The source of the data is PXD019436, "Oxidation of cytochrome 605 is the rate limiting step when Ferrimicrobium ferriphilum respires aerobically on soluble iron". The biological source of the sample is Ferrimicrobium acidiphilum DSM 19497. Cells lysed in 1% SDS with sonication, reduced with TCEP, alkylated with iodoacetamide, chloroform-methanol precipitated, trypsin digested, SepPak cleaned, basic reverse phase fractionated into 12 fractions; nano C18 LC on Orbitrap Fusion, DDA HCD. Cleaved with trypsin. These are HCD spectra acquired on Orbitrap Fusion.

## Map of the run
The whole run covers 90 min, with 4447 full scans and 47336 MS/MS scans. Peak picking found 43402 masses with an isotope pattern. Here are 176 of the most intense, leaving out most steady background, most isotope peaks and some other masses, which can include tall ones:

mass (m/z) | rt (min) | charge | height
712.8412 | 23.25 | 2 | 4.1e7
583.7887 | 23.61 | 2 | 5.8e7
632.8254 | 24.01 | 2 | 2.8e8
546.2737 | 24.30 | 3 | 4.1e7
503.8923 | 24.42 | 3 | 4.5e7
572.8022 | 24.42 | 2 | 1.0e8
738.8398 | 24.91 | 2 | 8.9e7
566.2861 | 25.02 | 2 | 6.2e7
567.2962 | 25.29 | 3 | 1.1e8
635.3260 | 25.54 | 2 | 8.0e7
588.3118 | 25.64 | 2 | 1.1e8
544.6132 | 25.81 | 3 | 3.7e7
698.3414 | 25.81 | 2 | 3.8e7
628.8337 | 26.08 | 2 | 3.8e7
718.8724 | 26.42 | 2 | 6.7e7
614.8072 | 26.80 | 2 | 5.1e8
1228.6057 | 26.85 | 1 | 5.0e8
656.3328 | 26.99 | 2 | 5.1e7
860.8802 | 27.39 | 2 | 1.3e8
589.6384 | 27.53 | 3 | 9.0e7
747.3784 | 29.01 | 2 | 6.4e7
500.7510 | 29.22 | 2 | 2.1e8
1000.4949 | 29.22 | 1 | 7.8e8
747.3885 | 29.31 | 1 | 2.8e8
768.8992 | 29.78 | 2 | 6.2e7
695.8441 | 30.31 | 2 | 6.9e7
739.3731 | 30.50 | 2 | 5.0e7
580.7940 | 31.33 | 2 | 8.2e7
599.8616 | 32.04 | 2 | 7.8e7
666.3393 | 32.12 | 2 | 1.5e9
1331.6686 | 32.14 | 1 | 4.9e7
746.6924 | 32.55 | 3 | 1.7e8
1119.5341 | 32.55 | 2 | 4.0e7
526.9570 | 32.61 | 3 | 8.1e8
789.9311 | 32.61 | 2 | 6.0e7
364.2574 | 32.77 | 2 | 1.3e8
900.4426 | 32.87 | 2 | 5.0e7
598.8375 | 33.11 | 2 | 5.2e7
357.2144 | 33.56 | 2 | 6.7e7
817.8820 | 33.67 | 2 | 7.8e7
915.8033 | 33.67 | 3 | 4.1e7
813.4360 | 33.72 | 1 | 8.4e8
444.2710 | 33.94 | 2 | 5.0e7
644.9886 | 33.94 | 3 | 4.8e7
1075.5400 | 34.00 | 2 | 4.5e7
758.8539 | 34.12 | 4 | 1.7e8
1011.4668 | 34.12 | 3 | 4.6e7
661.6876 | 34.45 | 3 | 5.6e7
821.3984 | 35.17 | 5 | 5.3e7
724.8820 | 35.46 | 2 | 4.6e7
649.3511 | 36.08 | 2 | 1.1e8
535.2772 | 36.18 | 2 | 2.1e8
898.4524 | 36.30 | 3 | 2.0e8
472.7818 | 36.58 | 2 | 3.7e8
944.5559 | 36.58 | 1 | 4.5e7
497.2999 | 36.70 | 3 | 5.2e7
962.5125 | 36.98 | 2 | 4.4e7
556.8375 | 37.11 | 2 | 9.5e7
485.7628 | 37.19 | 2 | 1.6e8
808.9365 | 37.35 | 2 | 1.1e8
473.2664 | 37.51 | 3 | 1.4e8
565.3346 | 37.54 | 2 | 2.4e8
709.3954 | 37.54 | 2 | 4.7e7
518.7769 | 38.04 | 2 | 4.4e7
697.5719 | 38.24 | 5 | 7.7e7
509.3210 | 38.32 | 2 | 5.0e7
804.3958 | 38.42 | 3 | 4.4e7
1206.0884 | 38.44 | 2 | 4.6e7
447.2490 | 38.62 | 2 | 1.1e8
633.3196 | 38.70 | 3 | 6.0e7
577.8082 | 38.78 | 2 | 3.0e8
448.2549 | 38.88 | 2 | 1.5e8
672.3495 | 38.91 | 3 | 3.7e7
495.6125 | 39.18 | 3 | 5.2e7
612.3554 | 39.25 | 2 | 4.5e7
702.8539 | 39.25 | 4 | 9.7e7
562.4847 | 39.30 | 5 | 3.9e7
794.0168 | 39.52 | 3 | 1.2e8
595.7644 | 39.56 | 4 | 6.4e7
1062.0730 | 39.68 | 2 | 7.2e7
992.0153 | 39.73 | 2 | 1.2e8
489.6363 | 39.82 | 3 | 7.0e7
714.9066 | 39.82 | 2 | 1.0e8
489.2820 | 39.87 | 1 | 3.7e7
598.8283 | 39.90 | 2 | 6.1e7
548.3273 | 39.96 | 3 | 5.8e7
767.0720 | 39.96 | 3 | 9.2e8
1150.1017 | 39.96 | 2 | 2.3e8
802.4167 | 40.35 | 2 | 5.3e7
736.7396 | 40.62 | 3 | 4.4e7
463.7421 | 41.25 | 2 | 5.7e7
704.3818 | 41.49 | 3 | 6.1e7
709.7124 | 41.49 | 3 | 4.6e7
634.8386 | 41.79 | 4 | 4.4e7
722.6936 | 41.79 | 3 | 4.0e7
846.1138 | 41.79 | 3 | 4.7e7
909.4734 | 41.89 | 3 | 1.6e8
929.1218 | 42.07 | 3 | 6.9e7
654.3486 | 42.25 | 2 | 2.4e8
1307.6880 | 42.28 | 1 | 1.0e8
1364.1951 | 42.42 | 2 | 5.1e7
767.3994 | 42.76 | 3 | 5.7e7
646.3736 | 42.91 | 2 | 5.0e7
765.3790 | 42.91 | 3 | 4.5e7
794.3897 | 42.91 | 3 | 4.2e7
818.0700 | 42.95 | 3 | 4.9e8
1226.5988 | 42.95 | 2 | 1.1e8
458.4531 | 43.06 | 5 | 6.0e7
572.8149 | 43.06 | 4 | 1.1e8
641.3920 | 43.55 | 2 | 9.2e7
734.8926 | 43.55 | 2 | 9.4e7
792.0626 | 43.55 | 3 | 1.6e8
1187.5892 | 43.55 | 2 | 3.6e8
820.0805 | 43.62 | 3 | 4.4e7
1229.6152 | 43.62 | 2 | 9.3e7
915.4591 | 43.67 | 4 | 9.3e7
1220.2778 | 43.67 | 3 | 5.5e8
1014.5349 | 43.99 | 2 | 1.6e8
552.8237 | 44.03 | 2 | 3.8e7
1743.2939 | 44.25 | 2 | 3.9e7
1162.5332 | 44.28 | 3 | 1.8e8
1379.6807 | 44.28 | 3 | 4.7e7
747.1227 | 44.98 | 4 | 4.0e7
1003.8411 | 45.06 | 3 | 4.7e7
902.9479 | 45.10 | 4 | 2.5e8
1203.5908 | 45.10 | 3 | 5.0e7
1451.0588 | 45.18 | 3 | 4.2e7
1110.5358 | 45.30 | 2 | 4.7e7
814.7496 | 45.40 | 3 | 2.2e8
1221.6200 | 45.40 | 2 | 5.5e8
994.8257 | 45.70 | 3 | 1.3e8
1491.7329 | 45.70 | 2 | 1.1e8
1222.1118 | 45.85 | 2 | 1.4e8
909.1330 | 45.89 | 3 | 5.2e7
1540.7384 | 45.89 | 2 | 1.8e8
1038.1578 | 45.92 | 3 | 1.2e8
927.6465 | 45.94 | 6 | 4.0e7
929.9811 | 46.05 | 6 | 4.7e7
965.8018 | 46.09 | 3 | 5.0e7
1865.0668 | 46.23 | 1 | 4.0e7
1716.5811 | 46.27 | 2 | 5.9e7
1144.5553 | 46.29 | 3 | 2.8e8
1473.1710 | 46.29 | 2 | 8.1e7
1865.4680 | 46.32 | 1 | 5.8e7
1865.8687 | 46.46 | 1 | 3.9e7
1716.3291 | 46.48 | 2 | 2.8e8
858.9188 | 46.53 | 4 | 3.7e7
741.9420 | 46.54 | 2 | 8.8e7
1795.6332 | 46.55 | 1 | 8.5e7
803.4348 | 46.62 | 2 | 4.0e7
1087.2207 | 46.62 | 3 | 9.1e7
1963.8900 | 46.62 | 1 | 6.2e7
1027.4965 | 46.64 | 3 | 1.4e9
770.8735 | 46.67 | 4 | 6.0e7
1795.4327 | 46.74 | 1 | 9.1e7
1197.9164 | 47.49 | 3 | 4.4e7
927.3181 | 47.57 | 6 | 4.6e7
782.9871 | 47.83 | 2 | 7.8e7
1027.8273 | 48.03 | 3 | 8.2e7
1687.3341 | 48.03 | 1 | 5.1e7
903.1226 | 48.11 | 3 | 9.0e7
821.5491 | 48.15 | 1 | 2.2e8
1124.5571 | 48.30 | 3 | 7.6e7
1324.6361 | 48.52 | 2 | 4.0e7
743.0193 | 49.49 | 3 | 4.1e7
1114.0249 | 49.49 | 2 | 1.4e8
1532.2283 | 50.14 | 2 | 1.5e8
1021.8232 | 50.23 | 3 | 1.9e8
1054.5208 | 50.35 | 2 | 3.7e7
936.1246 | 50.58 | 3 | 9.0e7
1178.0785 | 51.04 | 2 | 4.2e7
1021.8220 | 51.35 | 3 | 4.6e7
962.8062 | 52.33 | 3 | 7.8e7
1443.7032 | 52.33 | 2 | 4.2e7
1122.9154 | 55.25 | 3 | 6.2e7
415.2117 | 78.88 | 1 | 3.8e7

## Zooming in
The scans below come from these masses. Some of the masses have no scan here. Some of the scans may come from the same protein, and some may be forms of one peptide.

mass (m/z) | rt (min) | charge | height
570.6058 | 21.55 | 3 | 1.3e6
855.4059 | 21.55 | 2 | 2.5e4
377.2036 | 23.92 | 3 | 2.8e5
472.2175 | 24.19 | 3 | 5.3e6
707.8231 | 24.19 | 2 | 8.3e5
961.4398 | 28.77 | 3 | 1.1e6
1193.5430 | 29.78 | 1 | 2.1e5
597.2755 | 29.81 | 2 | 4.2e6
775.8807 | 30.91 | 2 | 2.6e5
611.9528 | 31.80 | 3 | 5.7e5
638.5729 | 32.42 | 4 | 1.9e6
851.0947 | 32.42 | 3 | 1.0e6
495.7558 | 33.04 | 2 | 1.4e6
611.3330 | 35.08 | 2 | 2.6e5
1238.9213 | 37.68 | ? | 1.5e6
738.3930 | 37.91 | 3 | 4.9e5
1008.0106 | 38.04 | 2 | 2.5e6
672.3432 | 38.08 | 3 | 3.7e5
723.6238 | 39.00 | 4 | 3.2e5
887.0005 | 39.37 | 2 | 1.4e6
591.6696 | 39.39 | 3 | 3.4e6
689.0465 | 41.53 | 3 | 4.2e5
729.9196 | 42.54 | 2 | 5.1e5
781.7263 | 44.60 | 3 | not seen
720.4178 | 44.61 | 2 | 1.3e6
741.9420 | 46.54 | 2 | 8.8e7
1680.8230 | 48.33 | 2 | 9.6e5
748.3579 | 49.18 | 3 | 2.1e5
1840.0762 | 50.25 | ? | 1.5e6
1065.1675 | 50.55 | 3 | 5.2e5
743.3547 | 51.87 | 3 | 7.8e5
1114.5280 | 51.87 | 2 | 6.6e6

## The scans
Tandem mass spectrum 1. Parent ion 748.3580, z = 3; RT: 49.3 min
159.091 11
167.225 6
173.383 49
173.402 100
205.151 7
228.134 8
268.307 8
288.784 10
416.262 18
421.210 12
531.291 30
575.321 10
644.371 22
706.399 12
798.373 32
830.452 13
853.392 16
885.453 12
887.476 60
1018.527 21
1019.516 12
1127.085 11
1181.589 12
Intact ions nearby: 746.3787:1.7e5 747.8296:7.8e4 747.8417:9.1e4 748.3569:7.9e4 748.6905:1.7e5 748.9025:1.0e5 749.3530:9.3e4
Best hit: VSYAVQPDWYM(ox)GWLDGALR
Conf.: leaning
Other contenders: VSYAVQPDW(ox)YMGWLDGALR - doubtful
The site of the modification is ambiguous.
Identified fragments for the first candidate:
416.26	y4
531.29	y5 +D
644.37	y6 +L
830.45	y7 +W
887.48	y8 +G
798.37	y13²⁺
421.21	b4
853.39	y14-H2O²⁺
228.13	int. VQ
159.09	immonium W

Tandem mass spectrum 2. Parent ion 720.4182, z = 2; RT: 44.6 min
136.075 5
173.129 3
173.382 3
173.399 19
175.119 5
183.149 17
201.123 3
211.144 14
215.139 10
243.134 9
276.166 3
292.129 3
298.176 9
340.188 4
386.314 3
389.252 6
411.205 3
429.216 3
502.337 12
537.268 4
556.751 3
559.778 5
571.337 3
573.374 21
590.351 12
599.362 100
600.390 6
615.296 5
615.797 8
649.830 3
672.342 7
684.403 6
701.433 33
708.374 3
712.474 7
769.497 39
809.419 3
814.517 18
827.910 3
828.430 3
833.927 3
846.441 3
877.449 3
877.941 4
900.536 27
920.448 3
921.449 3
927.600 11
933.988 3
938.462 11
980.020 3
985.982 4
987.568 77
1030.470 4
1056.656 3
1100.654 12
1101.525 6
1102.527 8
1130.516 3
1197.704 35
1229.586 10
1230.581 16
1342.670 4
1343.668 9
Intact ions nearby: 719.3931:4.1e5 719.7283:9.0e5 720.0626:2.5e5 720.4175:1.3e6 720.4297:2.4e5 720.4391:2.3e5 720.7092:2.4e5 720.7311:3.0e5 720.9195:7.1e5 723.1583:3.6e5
Best hit: LEPLSMGLPTILR
Conf.: confident
Other contenders: none in contention
Identified fragments:
175.12	y1 +R
502.34	y4 +TIL
712.47	y6 +LP
769.50	y7 +G
900.54	y8 +M
987.57	y9 +S
1100.65	y10 +L
1197.70	y11 +P
599.36	y11²⁺
243.13	b2 +LE
340.19	b3 +P
590.35	y11-H2O²⁺
215.14	a2
173.13	int. LS-CO
183.15	int. PL-CO
201.12	int. LS
211.14	int. PL
298.18	int. PLS
429.22	int. PLSM

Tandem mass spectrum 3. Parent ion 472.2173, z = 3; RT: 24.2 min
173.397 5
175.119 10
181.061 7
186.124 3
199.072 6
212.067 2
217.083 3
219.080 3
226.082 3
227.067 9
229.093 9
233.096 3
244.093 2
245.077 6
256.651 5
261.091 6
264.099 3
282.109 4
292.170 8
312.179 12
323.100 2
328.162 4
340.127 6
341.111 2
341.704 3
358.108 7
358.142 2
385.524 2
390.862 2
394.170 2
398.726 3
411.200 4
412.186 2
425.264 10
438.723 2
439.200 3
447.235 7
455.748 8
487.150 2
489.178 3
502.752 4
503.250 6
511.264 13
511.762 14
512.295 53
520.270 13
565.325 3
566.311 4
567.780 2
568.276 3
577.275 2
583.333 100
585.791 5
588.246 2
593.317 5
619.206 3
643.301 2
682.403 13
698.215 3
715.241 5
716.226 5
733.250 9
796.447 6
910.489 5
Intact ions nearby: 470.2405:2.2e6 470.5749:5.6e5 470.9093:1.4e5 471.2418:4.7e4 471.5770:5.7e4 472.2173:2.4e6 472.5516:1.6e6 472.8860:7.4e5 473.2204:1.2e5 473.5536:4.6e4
Best hit: EDMENNVASLHR
Conf.: confident
Other contenders: none in contention
Identified fragments:
175.12	y1 +R
312.18	y2 +H
425.26	y3 +L
512.30	y4 +S
256.65	y4²⁺
583.33	y5 +A
292.17	y5²⁺
682.40	y6 +V
341.70	y6²⁺
796.45	y7 +N
398.73	y7²⁺
910.49	y8 +N
455.75	y8²⁺
520.27	y9²⁺ +E
585.79	y10²⁺ +M
390.86	y10³⁺
643.30	y11²⁺ +D
245.08	b2 +ED
619.21	b5 +MEN
733.25	b6 +N
565.33	y5-H2O
566.31	y5-NH3
447.24	y8-NH3²⁺
511.26	y9-H2O²⁺
511.76	y9-NH3²⁺
577.28	y10-NH3²⁺
227.07	b2-H2O
358.11	b3-H2O
487.15	b4-H2O
715.24	b6-H2O
716.23	b6-NH3
217.08	a2
226.08	int. EN-H2O
229.09	int. NN
233.10	int. ME-CO
244.09	int. EN
261.09	int. ME
328.16	int. NNV
489.18	int. MENN

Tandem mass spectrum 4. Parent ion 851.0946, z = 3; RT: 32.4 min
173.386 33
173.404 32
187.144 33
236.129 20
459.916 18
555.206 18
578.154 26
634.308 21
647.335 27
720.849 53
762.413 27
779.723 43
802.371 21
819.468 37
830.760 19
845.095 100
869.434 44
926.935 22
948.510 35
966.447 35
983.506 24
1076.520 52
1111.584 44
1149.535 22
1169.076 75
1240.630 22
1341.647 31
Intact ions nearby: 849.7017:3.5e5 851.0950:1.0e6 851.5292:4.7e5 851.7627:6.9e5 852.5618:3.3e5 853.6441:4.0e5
Best hit: TLGKDAIDGHTTTEYEAQINFVK
Conf.: fairly confident
Other contenders: none in contention
Identified fragments:
819.47	y7
948.51	y8 +E
1111.58	y9 +Y
1240.63	y10 +E
1341.65	y11 +T
869.43	y15²⁺
926.94	y16²⁺ +D
1076.52	y19²⁺ +DAI
1169.08	y21²⁺ +GK
720.85	b14²⁺
802.37	b15²⁺ +Y
966.45	b18²⁺ +EAQ
647.34	b13-H2O²⁺
187.14	a2
845.10	precursor-H2O³⁺

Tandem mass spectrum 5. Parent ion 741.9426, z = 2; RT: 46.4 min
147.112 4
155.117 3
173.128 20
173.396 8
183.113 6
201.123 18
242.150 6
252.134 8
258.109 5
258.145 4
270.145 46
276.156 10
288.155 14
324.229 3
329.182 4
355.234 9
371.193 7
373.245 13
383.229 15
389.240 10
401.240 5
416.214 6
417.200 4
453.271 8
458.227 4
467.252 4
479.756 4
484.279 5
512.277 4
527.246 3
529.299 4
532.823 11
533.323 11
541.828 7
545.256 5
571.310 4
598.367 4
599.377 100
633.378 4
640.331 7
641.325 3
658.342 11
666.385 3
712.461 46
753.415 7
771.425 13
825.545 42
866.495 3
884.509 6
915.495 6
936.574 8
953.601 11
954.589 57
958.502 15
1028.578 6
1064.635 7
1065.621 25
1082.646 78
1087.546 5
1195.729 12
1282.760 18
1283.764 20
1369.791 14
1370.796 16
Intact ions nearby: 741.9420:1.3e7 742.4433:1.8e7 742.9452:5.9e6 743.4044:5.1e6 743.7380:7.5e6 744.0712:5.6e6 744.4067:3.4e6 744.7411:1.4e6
Best hit: no peptide assigned

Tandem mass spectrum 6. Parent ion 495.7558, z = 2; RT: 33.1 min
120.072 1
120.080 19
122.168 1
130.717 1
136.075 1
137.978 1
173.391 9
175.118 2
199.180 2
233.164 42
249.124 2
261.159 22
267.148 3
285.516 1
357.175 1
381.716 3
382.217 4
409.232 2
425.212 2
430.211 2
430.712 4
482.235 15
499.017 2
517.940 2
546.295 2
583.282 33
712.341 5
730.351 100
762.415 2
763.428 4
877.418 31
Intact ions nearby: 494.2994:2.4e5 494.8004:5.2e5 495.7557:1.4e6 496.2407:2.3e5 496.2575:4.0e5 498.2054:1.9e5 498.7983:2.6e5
Best hit: IFFTGSYR
Conf.: confident
Other contenders: none in contention
Identified fragments:
175.12	y1 +R
425.21	y3 +SY
482.24	y4 +G
583.28	y5 +T
730.35	y6 +F
877.42	y7 +F
261.16	b2 +IF
712.34	y6-H2O
430.21	y7-H2O²⁺
233.16	a2
249.12	int. FT
120.08	immonium F
136.08	immonium Y

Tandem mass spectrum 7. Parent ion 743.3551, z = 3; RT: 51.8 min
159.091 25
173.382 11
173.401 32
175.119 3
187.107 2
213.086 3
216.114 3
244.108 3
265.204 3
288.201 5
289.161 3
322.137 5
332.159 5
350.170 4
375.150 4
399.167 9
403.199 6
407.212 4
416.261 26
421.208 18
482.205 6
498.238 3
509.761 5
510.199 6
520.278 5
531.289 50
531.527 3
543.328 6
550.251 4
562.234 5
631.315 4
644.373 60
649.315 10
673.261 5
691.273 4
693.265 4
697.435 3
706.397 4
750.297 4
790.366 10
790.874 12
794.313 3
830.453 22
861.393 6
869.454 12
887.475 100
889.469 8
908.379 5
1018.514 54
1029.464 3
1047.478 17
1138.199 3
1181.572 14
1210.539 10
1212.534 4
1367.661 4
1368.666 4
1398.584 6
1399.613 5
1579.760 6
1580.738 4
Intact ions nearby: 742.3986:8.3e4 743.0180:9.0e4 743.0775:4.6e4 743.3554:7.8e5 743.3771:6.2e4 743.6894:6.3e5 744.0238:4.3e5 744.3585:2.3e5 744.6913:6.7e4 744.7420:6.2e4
Best hit: VSYAVQ(deam)PDWYMGWLDGALR
Conf.: confident
Other contenders: none in contention
Identified fragments:
175.12	y1 +R
288.20	y2 +L
416.26	y4 +GA
531.29	y5 +D
644.37	y6 +L
830.45	y7 +W
887.48	y8 +G
1018.51	y9 +M
509.76	y9²⁺
1181.57	y10 +Y
1367.66	y11 +W
790.37	y13²⁺ +PD
187.11	b2 +VS
350.17	b3 +Y
421.21	b4 +A
520.28	b5 +V
649.32	b6 +Q(deam)
861.39	b8 +PD
1047.48	b9 +W
1210.54	b10 +Y
407.21	y7-NH3²⁺
869.45	y8-H2O
332.16	b3-H2O
403.20	b4-H2O
631.32	b6-H2O
1029.46	b9-H2O
213.09	int. PD
216.11	int. GW-CO
244.11	int. GW
375.15	int. MGW
399.17	int. PDW
750.30	int. PDWYMG
159.09	immonium W
790.87	y13²⁺ iso1
1368.67	y11 iso1

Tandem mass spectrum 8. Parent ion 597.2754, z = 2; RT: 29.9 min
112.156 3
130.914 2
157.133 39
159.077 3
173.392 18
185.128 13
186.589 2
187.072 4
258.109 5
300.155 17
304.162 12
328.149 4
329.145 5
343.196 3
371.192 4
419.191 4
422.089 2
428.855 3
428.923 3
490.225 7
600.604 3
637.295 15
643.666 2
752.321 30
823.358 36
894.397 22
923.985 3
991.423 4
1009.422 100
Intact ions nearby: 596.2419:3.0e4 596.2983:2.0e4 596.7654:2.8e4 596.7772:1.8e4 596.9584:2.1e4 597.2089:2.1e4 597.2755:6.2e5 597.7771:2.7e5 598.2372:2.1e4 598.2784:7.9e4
Best hit: AIDAADFADER
Conf.: confident
Other contenders: none in contention
Identified fragments:
304.16	y2 +ER
419.19	y3 +D
490.23	y4 +A
637.30	y5 +F
752.32	y6 +D
823.36	y7 +A
894.40	y8 +A
1009.42	y9 +D
185.13	b2 +AI
300.16	b3 +D
371.19	b4 +A
157.13	a2
343.20	a4
159.08	int. DA-CO
187.07	int. DA
258.11	int. DAA

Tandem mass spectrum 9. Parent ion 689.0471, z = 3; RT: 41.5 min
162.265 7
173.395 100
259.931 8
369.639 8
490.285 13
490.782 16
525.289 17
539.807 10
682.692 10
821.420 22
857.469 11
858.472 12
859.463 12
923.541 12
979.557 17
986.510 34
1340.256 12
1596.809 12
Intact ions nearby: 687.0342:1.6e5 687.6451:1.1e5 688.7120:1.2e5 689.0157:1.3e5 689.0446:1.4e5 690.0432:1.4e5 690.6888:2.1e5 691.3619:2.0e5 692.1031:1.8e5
Best hit: RLNWSSIEVGPLHLDLSK via the M+1 peak
Conf.: tentative
Other contenders: none in contention
Identified fragments:
979.56	y9
490.29	y9²⁺
857.47	b7
986.51	b8 +E
859.46	b15²⁺
490.78	y9²⁺ iso1
858.47	b7 iso1

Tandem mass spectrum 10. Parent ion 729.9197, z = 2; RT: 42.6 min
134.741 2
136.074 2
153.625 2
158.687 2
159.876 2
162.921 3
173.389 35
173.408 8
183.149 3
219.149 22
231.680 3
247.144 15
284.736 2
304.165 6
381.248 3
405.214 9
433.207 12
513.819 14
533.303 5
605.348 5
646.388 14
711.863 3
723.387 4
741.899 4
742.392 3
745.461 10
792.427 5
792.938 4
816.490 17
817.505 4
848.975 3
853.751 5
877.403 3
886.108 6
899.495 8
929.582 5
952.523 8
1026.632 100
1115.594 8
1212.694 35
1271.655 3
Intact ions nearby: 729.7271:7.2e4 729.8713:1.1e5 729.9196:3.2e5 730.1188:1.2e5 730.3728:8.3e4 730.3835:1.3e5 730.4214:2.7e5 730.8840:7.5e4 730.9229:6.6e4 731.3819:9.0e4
Best hit: FVGEPIAVIVASTR
Conf.: confident
Other contenders: none in contention
Identified fragments:
533.30	y5
646.39	y6 +I
745.46	y7 +V
816.49	y8 +A
929.58	y9 +I
1026.63	y10 +P
513.82	y10²⁺
1212.69	y12 +GE
247.14	b2 +FV
304.17	b3 +G
433.21	b4 +E
219.15	a2
405.21	a4
381.25	int. PIAV

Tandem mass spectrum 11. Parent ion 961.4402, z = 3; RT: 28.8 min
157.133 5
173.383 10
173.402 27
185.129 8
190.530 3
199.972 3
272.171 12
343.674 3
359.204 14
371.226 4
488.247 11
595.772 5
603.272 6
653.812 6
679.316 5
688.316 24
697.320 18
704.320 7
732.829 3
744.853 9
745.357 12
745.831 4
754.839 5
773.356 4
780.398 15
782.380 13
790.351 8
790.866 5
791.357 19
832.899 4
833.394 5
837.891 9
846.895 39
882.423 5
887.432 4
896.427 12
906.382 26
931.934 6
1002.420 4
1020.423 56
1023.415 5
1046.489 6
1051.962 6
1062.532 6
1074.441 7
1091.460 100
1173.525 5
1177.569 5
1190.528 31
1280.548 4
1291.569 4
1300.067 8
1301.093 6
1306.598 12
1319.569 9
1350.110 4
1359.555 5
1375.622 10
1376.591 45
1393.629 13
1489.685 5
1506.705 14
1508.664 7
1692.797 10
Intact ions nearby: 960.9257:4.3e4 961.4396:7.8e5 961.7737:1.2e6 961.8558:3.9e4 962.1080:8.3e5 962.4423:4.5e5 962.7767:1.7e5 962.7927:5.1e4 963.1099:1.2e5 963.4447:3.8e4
Best hit: ALVSGGSHAPGGADESLGEVANDSTDESPR
Conf.: confident
Other contenders: none in contention
Identified fragments:
272.17	y2 +PR
359.20	y3 +S
488.25	y4 +E
603.27	y5 +D
704.32	y6 +T
791.36	y7 +S
906.38	y8 +D
1020.42	y9 +N
1091.46	y10 +A
1190.53	y11 +V
595.77	y11²⁺
1319.57	y12 +E
1376.59	y13 +G
1489.69	y14 +L
1051.96	y21²⁺
1300.07	y27²⁺
185.13	b2 +AL
371.23	b4 +VS
780.40	b9
1062.53	b13
1177.57	b14 +D
1306.60	b15 +E
653.81	b15²⁺
1393.63	b16 +S
697.32	b16²⁺
1506.71	b17 +L
782.38	b18²⁺ +G
1692.80	b19 +E
846.90	b19²⁺
896.43	b20²⁺ +V
931.93	b21²⁺ +A
1046.49	b23²⁺ +ND
773.36	y7-H2O
1002.42	y9-H2O
1074.44	y10-NH3
1359.56	y13-NH3
1291.57	y27-NH3²⁺
1375.62	b16-H2O
688.32	b16-H2O²⁺
744.85	b17-H2O²⁺
837.89	b19-H2O²⁺
887.43	b20-H2O²⁺
157.13	a2
745.36	b17-H2O²⁺ iso1

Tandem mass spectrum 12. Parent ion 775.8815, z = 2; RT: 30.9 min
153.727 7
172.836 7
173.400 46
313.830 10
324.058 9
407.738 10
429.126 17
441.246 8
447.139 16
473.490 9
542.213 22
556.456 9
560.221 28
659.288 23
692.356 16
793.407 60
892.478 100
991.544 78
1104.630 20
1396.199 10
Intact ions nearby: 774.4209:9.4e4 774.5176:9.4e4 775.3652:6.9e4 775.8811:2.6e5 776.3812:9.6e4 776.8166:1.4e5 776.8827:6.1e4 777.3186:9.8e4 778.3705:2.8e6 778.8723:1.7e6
Best hit: DDDTLVVTTTSVER
Conf.: fairly confident
Other contenders: none in contention
Identified fragments:
692.36	y6
793.41	y7 +T
892.48	y8 +V
991.54	y9 +V
1104.63	y10 +L
447.14	b4
560.22	b5 +L
659.29	b6 +V
429.13	b4-H2O
542.21	b5-H2O

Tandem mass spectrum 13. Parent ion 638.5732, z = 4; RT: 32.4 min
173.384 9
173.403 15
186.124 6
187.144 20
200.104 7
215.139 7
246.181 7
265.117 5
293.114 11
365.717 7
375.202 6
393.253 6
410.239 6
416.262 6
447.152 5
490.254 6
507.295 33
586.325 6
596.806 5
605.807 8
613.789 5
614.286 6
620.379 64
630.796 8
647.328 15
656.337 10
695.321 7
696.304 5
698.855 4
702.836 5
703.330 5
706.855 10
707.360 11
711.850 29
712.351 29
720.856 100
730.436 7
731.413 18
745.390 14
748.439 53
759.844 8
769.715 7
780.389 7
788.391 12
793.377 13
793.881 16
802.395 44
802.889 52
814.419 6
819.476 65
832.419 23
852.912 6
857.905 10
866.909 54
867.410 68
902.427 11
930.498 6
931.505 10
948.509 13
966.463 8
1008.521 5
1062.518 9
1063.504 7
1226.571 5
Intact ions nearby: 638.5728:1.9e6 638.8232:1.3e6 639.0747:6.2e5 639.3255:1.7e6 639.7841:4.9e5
The same neutral mass as scan 4, at another charge and at about the same time. The peaks in common include that scan's b14²⁺, b18²⁺, y7 and y8.
Best hit: TLGKDAIDGHTTTEYEAQINFVK
Conf.: confident
Other contenders: none in contention
Identified fragments:
246.18	y2 +VK
393.25	y3 +F
507.30	y4 +N
620.38	y5 +I
748.44	y6 +Q
819.48	y7 +A
410.24	y7²⁺
948.51	y8 +E
215.14	b2 +TL
586.33	b6
814.42	b8 +ID
1008.52	b10 +GH
605.81	b12²⁺ +TT
656.34	b13²⁺ +T
720.86	b14²⁺ +E
802.40	b15²⁺ +Y
866.91	b16²⁺ +E
902.43	b17²⁺ +A
966.46	b18²⁺ +Q
731.41	y6-NH3
930.50	y8-H2O
931.51	y8-NH3
596.81	b12-H2O²⁺
647.33	b13-H2O²⁺
711.85	b14-H2O²⁺
712.35	b14-NH3²⁺
793.38	b15-H2O²⁺
793.88	b15-NH3²⁺
857.91	b16-H2O²⁺
187.14	a2
186.12	int. GK
200.10	int. AQ
265.12	int. EY-CO
293.11	int. EY
375.20	int. INF
867.41	b16²⁺ iso1

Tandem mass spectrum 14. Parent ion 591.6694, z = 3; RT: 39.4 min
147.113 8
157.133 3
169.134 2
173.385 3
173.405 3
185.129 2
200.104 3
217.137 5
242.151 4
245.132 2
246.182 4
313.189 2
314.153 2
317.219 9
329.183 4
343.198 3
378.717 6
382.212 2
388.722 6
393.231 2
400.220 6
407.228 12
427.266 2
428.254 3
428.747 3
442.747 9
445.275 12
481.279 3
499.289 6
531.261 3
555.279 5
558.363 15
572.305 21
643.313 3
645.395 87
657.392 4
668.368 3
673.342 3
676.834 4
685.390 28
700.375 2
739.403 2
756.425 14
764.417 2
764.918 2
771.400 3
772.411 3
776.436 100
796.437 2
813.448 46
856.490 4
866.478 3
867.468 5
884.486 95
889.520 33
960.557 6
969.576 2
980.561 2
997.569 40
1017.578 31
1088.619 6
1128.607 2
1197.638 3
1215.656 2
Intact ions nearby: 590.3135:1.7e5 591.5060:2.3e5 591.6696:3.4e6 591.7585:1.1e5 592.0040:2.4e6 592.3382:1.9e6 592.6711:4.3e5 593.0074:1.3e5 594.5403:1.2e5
Best hit: KLDSQLAGALMSIQAVK
Conf.: confident
Other contenders: none in contention
Identified fragments:
147.11	y1 +K
246.18	y2 +V
317.22	y3 +A
445.28	y4 +Q
558.36	y5 +I
645.40	y6 +S
776.44	y7 +M
388.72	y7²⁺
889.52	y8 +L
960.56	y9 +A
1017.58	y10 +G
1088.62	y11 +A
572.31	b5
685.39	b6 +L
343.20	b6²⁺
756.43	b7 +A
378.72	b7²⁺
813.45	b8 +G
407.23	b8²⁺
884.49	b9 +A
442.75	b9²⁺
997.57	b10 +L
499.29	b10²⁺
1128.61	b11 +M
764.42	b15²⁺
427.27	y4-H2O
428.25	y4-NH3
555.28	b5-NH3
668.37	b6-NH3
739.40	b7-NH3
866.48	b9-H2O
1197.64	b12-H2O
657.39	a6
856.49	a9
969.58	a10
157.13	int. LA-CO
185.13	int. LA
200.10	int. QA
217.14	int. LM-CO
242.15	int. QL
245.13	int. LM
313.19	int. QLA
329.18	int. SQL
400.22	int. SQLA
764.92	b15²⁺ iso1

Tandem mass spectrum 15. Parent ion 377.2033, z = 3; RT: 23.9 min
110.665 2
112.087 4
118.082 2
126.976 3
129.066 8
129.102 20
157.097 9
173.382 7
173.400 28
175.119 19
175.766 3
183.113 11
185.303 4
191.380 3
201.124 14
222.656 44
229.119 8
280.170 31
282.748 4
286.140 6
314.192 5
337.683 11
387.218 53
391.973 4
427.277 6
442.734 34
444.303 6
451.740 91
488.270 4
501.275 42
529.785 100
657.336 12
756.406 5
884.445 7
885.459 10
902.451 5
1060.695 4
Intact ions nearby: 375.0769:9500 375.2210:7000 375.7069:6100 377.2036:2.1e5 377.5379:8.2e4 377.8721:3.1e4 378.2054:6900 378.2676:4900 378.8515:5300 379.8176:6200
Best hit: AGVEVDDLRR
Conf.: confident
Other contenders: none in contention
Identified fragments:
175.12	y1 +R
444.30	y3 +LR
222.66	y3²⁺
280.17	y4²⁺ +D
337.68	y5²⁺ +D
387.22	y6²⁺ +V
451.74	y7²⁺ +E
501.28	y8²⁺ +V
529.79	y9²⁺ +G
129.07	b2 +AG
314.19	y2-NH3
427.28	y3-NH3
657.34	y5-NH3
756.41	y6-NH3
442.73	y7-H2O²⁺
129.10	int. GV-CO
157.10	int. GV
201.12	int. VE-CO
229.12	int. VE
286.14	int. GVE
112.09	immonium R-NH3

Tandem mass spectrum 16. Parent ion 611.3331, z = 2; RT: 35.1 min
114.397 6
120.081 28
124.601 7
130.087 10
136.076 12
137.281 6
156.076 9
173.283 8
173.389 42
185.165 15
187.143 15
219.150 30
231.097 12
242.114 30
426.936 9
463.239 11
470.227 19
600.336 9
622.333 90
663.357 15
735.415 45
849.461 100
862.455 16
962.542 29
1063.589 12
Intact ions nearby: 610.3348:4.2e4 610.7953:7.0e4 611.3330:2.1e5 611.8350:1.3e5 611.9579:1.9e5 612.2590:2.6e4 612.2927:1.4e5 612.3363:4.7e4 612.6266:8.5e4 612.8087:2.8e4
Best hit: ASTLNISFNVR
Conf.: confident
Other contenders: none in contention
Identified fragments:
622.33	y5
735.42	y6 +I
849.46	y7 +N
962.54	y8 +L
1063.59	y9 +T
600.34	b6
242.11	b3-H2O
470.23	b5-NH3
120.08	immonium F

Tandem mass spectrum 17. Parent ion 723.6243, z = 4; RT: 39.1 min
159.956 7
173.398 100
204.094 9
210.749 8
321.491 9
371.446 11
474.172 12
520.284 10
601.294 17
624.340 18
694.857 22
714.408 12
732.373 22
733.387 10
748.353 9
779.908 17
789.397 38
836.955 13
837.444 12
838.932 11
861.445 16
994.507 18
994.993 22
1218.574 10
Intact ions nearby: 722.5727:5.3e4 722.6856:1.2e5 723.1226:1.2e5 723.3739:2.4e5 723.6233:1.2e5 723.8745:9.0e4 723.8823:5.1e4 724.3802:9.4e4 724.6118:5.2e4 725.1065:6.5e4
Best hit: RGC(cam)TGKPFSAIVNIGIGGSDLGPEMVTR via the M+2 peak
Conf.: tentative
Other contenders: none in contention
Identified fragments:
732.37	y6
789.40	y7 +G
1218.57	y12
694.86	b13²⁺
779.91	b15²⁺ +IG
520.28	b15³⁺
994.51	b20²⁺

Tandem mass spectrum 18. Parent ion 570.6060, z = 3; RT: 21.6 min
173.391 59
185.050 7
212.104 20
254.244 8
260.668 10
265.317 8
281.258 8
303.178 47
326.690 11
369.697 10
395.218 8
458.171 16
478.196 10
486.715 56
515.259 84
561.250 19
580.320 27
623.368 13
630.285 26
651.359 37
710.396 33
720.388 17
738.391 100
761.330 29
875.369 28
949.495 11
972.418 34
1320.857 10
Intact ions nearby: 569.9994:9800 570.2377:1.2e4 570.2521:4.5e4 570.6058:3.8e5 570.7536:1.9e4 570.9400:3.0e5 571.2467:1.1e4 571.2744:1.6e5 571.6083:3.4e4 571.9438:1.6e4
Best hit: GRPTPAASPNMDPDQR
Conf.: confident
Other contenders: none in contention
Identified fragments:
303.18	y2 +QR
515.26	y4 +PD
630.29	y5 +D
761.33	y6 +M
875.37	y7 +N
972.42	y8 +P
486.72	y8²⁺
580.32	b6
651.36	b7 +A
738.39	b8 +S
369.70	b8²⁺
949.50	b10 +PN
478.20	y8-NH3²⁺
710.40	a8
212.10	int. PN
458.17	int. PNMD

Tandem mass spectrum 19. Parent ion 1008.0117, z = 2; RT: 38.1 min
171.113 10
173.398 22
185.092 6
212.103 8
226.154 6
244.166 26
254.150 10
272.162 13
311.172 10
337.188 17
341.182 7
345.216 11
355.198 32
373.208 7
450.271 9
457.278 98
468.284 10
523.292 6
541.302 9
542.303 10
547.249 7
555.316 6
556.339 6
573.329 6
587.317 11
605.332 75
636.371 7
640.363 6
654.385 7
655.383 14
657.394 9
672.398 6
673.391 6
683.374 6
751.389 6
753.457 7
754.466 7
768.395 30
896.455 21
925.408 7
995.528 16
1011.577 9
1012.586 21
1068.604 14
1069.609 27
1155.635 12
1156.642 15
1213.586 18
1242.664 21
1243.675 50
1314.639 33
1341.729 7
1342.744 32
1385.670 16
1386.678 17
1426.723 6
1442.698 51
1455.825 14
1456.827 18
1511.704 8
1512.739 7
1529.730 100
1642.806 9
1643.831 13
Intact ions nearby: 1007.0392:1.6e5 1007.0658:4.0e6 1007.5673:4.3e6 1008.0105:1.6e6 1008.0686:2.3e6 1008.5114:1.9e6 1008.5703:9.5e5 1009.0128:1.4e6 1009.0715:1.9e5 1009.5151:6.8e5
Best hit: GLTTLSGATW(diox)VQYPYTPK
Conf.: fairly confident
Other contenders: none in contention
Identified fragments:
244.17	y2 +PK
345.22	y3 +T
605.33	y5 +PY
768.40	y6 +Y
896.46	y7 +Q
995.53	y8 +V
1213.59	y9 +W(diox)
1314.64	y10 +T
1385.67	y11 +A
1442.70	y12 +G
1529.73	y13 +S
1642.81	y14 +L
171.11	b2 +GL
272.16	b3 +T
373.21	b4 +T
573.33	b6 +LS
226.15	y2-H2O
587.32	y5-H2O
1511.70	y13-H2O
254.15	b3-H2O
355.20	b4-H2O
468.28	b5-H2O
555.32	b6-H2O
683.37	b8-H2O
547.25	int. TW(diox)VQ
1386.68	y11 iso1

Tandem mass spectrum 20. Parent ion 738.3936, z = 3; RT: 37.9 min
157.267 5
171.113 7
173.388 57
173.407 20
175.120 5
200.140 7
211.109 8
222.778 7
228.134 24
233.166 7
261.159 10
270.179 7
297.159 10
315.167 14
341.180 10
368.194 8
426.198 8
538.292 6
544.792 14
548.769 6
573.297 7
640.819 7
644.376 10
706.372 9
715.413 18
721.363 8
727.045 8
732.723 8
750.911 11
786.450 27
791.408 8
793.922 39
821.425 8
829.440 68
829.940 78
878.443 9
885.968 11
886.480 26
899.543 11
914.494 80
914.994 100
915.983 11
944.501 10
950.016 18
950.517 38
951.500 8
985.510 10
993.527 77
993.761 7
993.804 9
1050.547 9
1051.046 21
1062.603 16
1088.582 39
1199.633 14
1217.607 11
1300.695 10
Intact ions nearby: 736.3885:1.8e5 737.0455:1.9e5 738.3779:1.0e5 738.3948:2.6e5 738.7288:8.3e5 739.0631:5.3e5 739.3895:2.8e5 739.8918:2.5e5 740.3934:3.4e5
Best hit: LNSAGLASAQTHYLAALNLER
Conf.: confident
Other contenders: none in contention
Identified fragments:
175.12	y1 +R
644.38	y5
715.41	y6 +A
786.45	y7 +A
899.54	y8 +L
1062.60	y9 +Y
1300.70	y11 +TH
793.92	y14²⁺ +SAQ
829.44	y15²⁺ +A
885.97	y16²⁺ +L
914.49	y17²⁺ +G
950.02	y18²⁺ +A
993.53	y19²⁺ +S
1050.55	y20²⁺ +N
228.13	b2 +LN
315.17	b3 +S
706.37	y12-NH3²⁺
211.11	b2-NH3
297.16	b3-H2O
368.19	b4-H2O
426.20	b5-NH3
538.29	b6-H2O
200.14	a2
732.72	precursor-NH3³⁺
171.11	int. GL
829.94	y15²⁺ iso1
914.99	y17²⁺ iso1
950.52	y18²⁺ iso1
1051.05	y20²⁺ iso1

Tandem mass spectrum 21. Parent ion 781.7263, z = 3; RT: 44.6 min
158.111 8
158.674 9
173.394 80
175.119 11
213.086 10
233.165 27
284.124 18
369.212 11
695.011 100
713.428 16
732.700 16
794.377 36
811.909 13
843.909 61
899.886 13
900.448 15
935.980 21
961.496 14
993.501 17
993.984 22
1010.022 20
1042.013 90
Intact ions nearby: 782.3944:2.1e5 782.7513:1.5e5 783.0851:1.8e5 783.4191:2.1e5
Best hit: FLPDAIVAM(ox)LTGEHINVSEDR
Conf.: fairly confident
Other contenders: none in contention
Identified fragments:
175.12	y1 +R
794.38	y14²⁺
843.91	y15²⁺ +V
900.45	y16²⁺ +I
935.98	y17²⁺ +A
993.50	y18²⁺ +D
1042.01	y19²⁺ +P
695.01	y19³⁺
732.70	y20³⁺ +L
811.91	y15-CH4SO²⁺
233.17	a2
213.09	int. PD
284.12	int. PDA

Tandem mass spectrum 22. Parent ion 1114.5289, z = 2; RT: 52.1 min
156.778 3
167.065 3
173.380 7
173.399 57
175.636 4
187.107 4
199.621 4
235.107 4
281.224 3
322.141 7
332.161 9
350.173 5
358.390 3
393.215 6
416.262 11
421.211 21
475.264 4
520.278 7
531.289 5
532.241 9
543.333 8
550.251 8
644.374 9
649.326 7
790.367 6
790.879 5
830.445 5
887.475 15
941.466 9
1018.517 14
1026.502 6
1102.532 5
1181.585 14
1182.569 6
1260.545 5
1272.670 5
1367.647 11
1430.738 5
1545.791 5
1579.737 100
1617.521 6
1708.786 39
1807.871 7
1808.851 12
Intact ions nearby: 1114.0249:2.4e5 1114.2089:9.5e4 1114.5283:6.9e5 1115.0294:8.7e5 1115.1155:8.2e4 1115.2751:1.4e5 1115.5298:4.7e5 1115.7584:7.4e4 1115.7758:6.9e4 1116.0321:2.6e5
Same neutral mass as scan 7, in a different charge state and at about the same time. Shared peaks include scan 7's y5, y6, y7, y8, y9, y10, y11 and y13²⁺.
Best hit: VSYAVQ(deam)PDWYMGWLDGALR
Conf.: confident
Other contenders: none in contention
Identified fragments:
416.26	y4
531.29	y5 +D
644.37	y6 +L
830.45	y7 +W
887.48	y8 +G
1018.52	y9 +M
1181.59	y10 +Y
1367.65	y11 +W
1579.74	y13 +PD
790.37	y13²⁺
1708.79	y14 +Q(deam)
1807.87	y15 +V
187.11	b2 +VS
350.17	b3 +Y
421.21	b4 +A
520.28	b5 +V
649.33	b6 +Q(deam)
332.16	b3-H2O
393.22	a4
235.11	int. YA
322.14	int. SYA

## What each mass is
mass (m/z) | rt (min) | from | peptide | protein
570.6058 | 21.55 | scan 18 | GRPTPAASPNMDPDQR | SEC-C motif protein (A0A0D8FU32)
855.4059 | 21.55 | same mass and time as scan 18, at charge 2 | GRPTPAASPNMDPDQR | SEC-C motif protein (A0A0D8FU32)
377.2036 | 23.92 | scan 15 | AGVEVDDLRR | SEC-C motif protein (A0A0D8FU32)
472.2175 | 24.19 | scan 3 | EDMENNVASLHR | clpS
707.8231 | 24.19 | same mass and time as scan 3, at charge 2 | EDMENNVASLHR | clpS
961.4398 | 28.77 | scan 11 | ALVSGGSHAPGGADESLGEVANDSTDESPR | qcrB
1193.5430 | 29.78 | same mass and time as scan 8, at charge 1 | AIDAADFADER | qcrB
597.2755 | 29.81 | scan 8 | AIDAADFADER | qcrB
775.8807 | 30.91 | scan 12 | DDDTLVVTTTSVER | SEC-C motif protein (A0A0D8FU32)
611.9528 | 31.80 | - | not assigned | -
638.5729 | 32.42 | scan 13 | TLGKDAIDGHTTTEYEAQINFVK | Lipoprotein LprG (A0A0D8FUR9)
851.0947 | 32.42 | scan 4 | TLGKDAIDGHTTTEYEAQINFVK | Lipoprotein LprG (A0A0D8FUR9)
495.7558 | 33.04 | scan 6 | IFFTGSYR | qcrB
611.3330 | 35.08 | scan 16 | ASTLNISFNVR | qcrB
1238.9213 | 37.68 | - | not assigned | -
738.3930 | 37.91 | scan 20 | LNSAGLASAQTHYLAALNLER | SEC-C motif protein (A0A0D8FU32)
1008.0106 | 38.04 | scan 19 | GLTTLSGATW(diox)VQYPYTPK | Lipoprotein LprG (A0A0D8FUR9)
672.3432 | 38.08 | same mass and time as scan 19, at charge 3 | GLTTLSGATW(diox)VQYPYTPK | Lipoprotein LprG (A0A0D8FUR9)
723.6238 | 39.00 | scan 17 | RGC(cam)TGKPFSAIVNIGIGGSDLGPEMVTR via the M+2 peak (uncertain) | pgi, if the peptide is right
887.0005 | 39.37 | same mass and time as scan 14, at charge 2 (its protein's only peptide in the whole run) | KLDSQLAGALMSIQAVK | aroC (rests on one peptide)
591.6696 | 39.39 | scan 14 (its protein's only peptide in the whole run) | KLDSQLAGALMSIQAVK | aroC (rests on one peptide)
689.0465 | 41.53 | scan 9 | RLNWSSIEVGPLHLDLSK via the M+1 peak (uncertain) | pgi, if the peptide is right
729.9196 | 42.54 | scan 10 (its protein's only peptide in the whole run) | FVGEPIAVIVASTR | cdhA (rests on one peptide)
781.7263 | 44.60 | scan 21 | FLPDAIVAM(ox)LTGEHINVSEDR | pgi
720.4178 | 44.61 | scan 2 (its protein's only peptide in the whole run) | LEPLSMGLPTILR | otsA (rests on one peptide)
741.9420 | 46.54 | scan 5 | not assigned | -
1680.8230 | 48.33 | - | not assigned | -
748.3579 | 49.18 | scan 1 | VSYAVQPDWYM(ox)GWLDGALR (site uncertain) | qcrB
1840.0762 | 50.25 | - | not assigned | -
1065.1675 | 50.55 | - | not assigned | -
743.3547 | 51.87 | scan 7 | VSYAVQ(deam)PDWYMGWLDGALR | qcrB
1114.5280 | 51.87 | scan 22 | VSYAVQ(deam)PDWYMGWLDGALR | qcrB

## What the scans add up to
- Scans 1, 6, 7, 8, 11, 16 and 22: 5 peptides of Cytochrome bc1 complex cytochrome b subunit (qcrB, A0A0D8FWC6). These scans cover residues 8-18, 89-99, 126-133, 293-311 and 484-513 of its 521 residues.
- Scans 4, 13 and 19: 2 peptides of Lipoprotein LprG (FEAC_11590, A0A0D8FUR9). These scans cover residues 128-145 and 178-200 of its 305 residues.
- Scans 12, 15, 18 and 20: 4 peptides of SEC-C motif protein (FEAC_18260, A0A0D8FU32). These scans cover residues 333-353, 401-410, 692-705 and 740-755 of its 837 residues.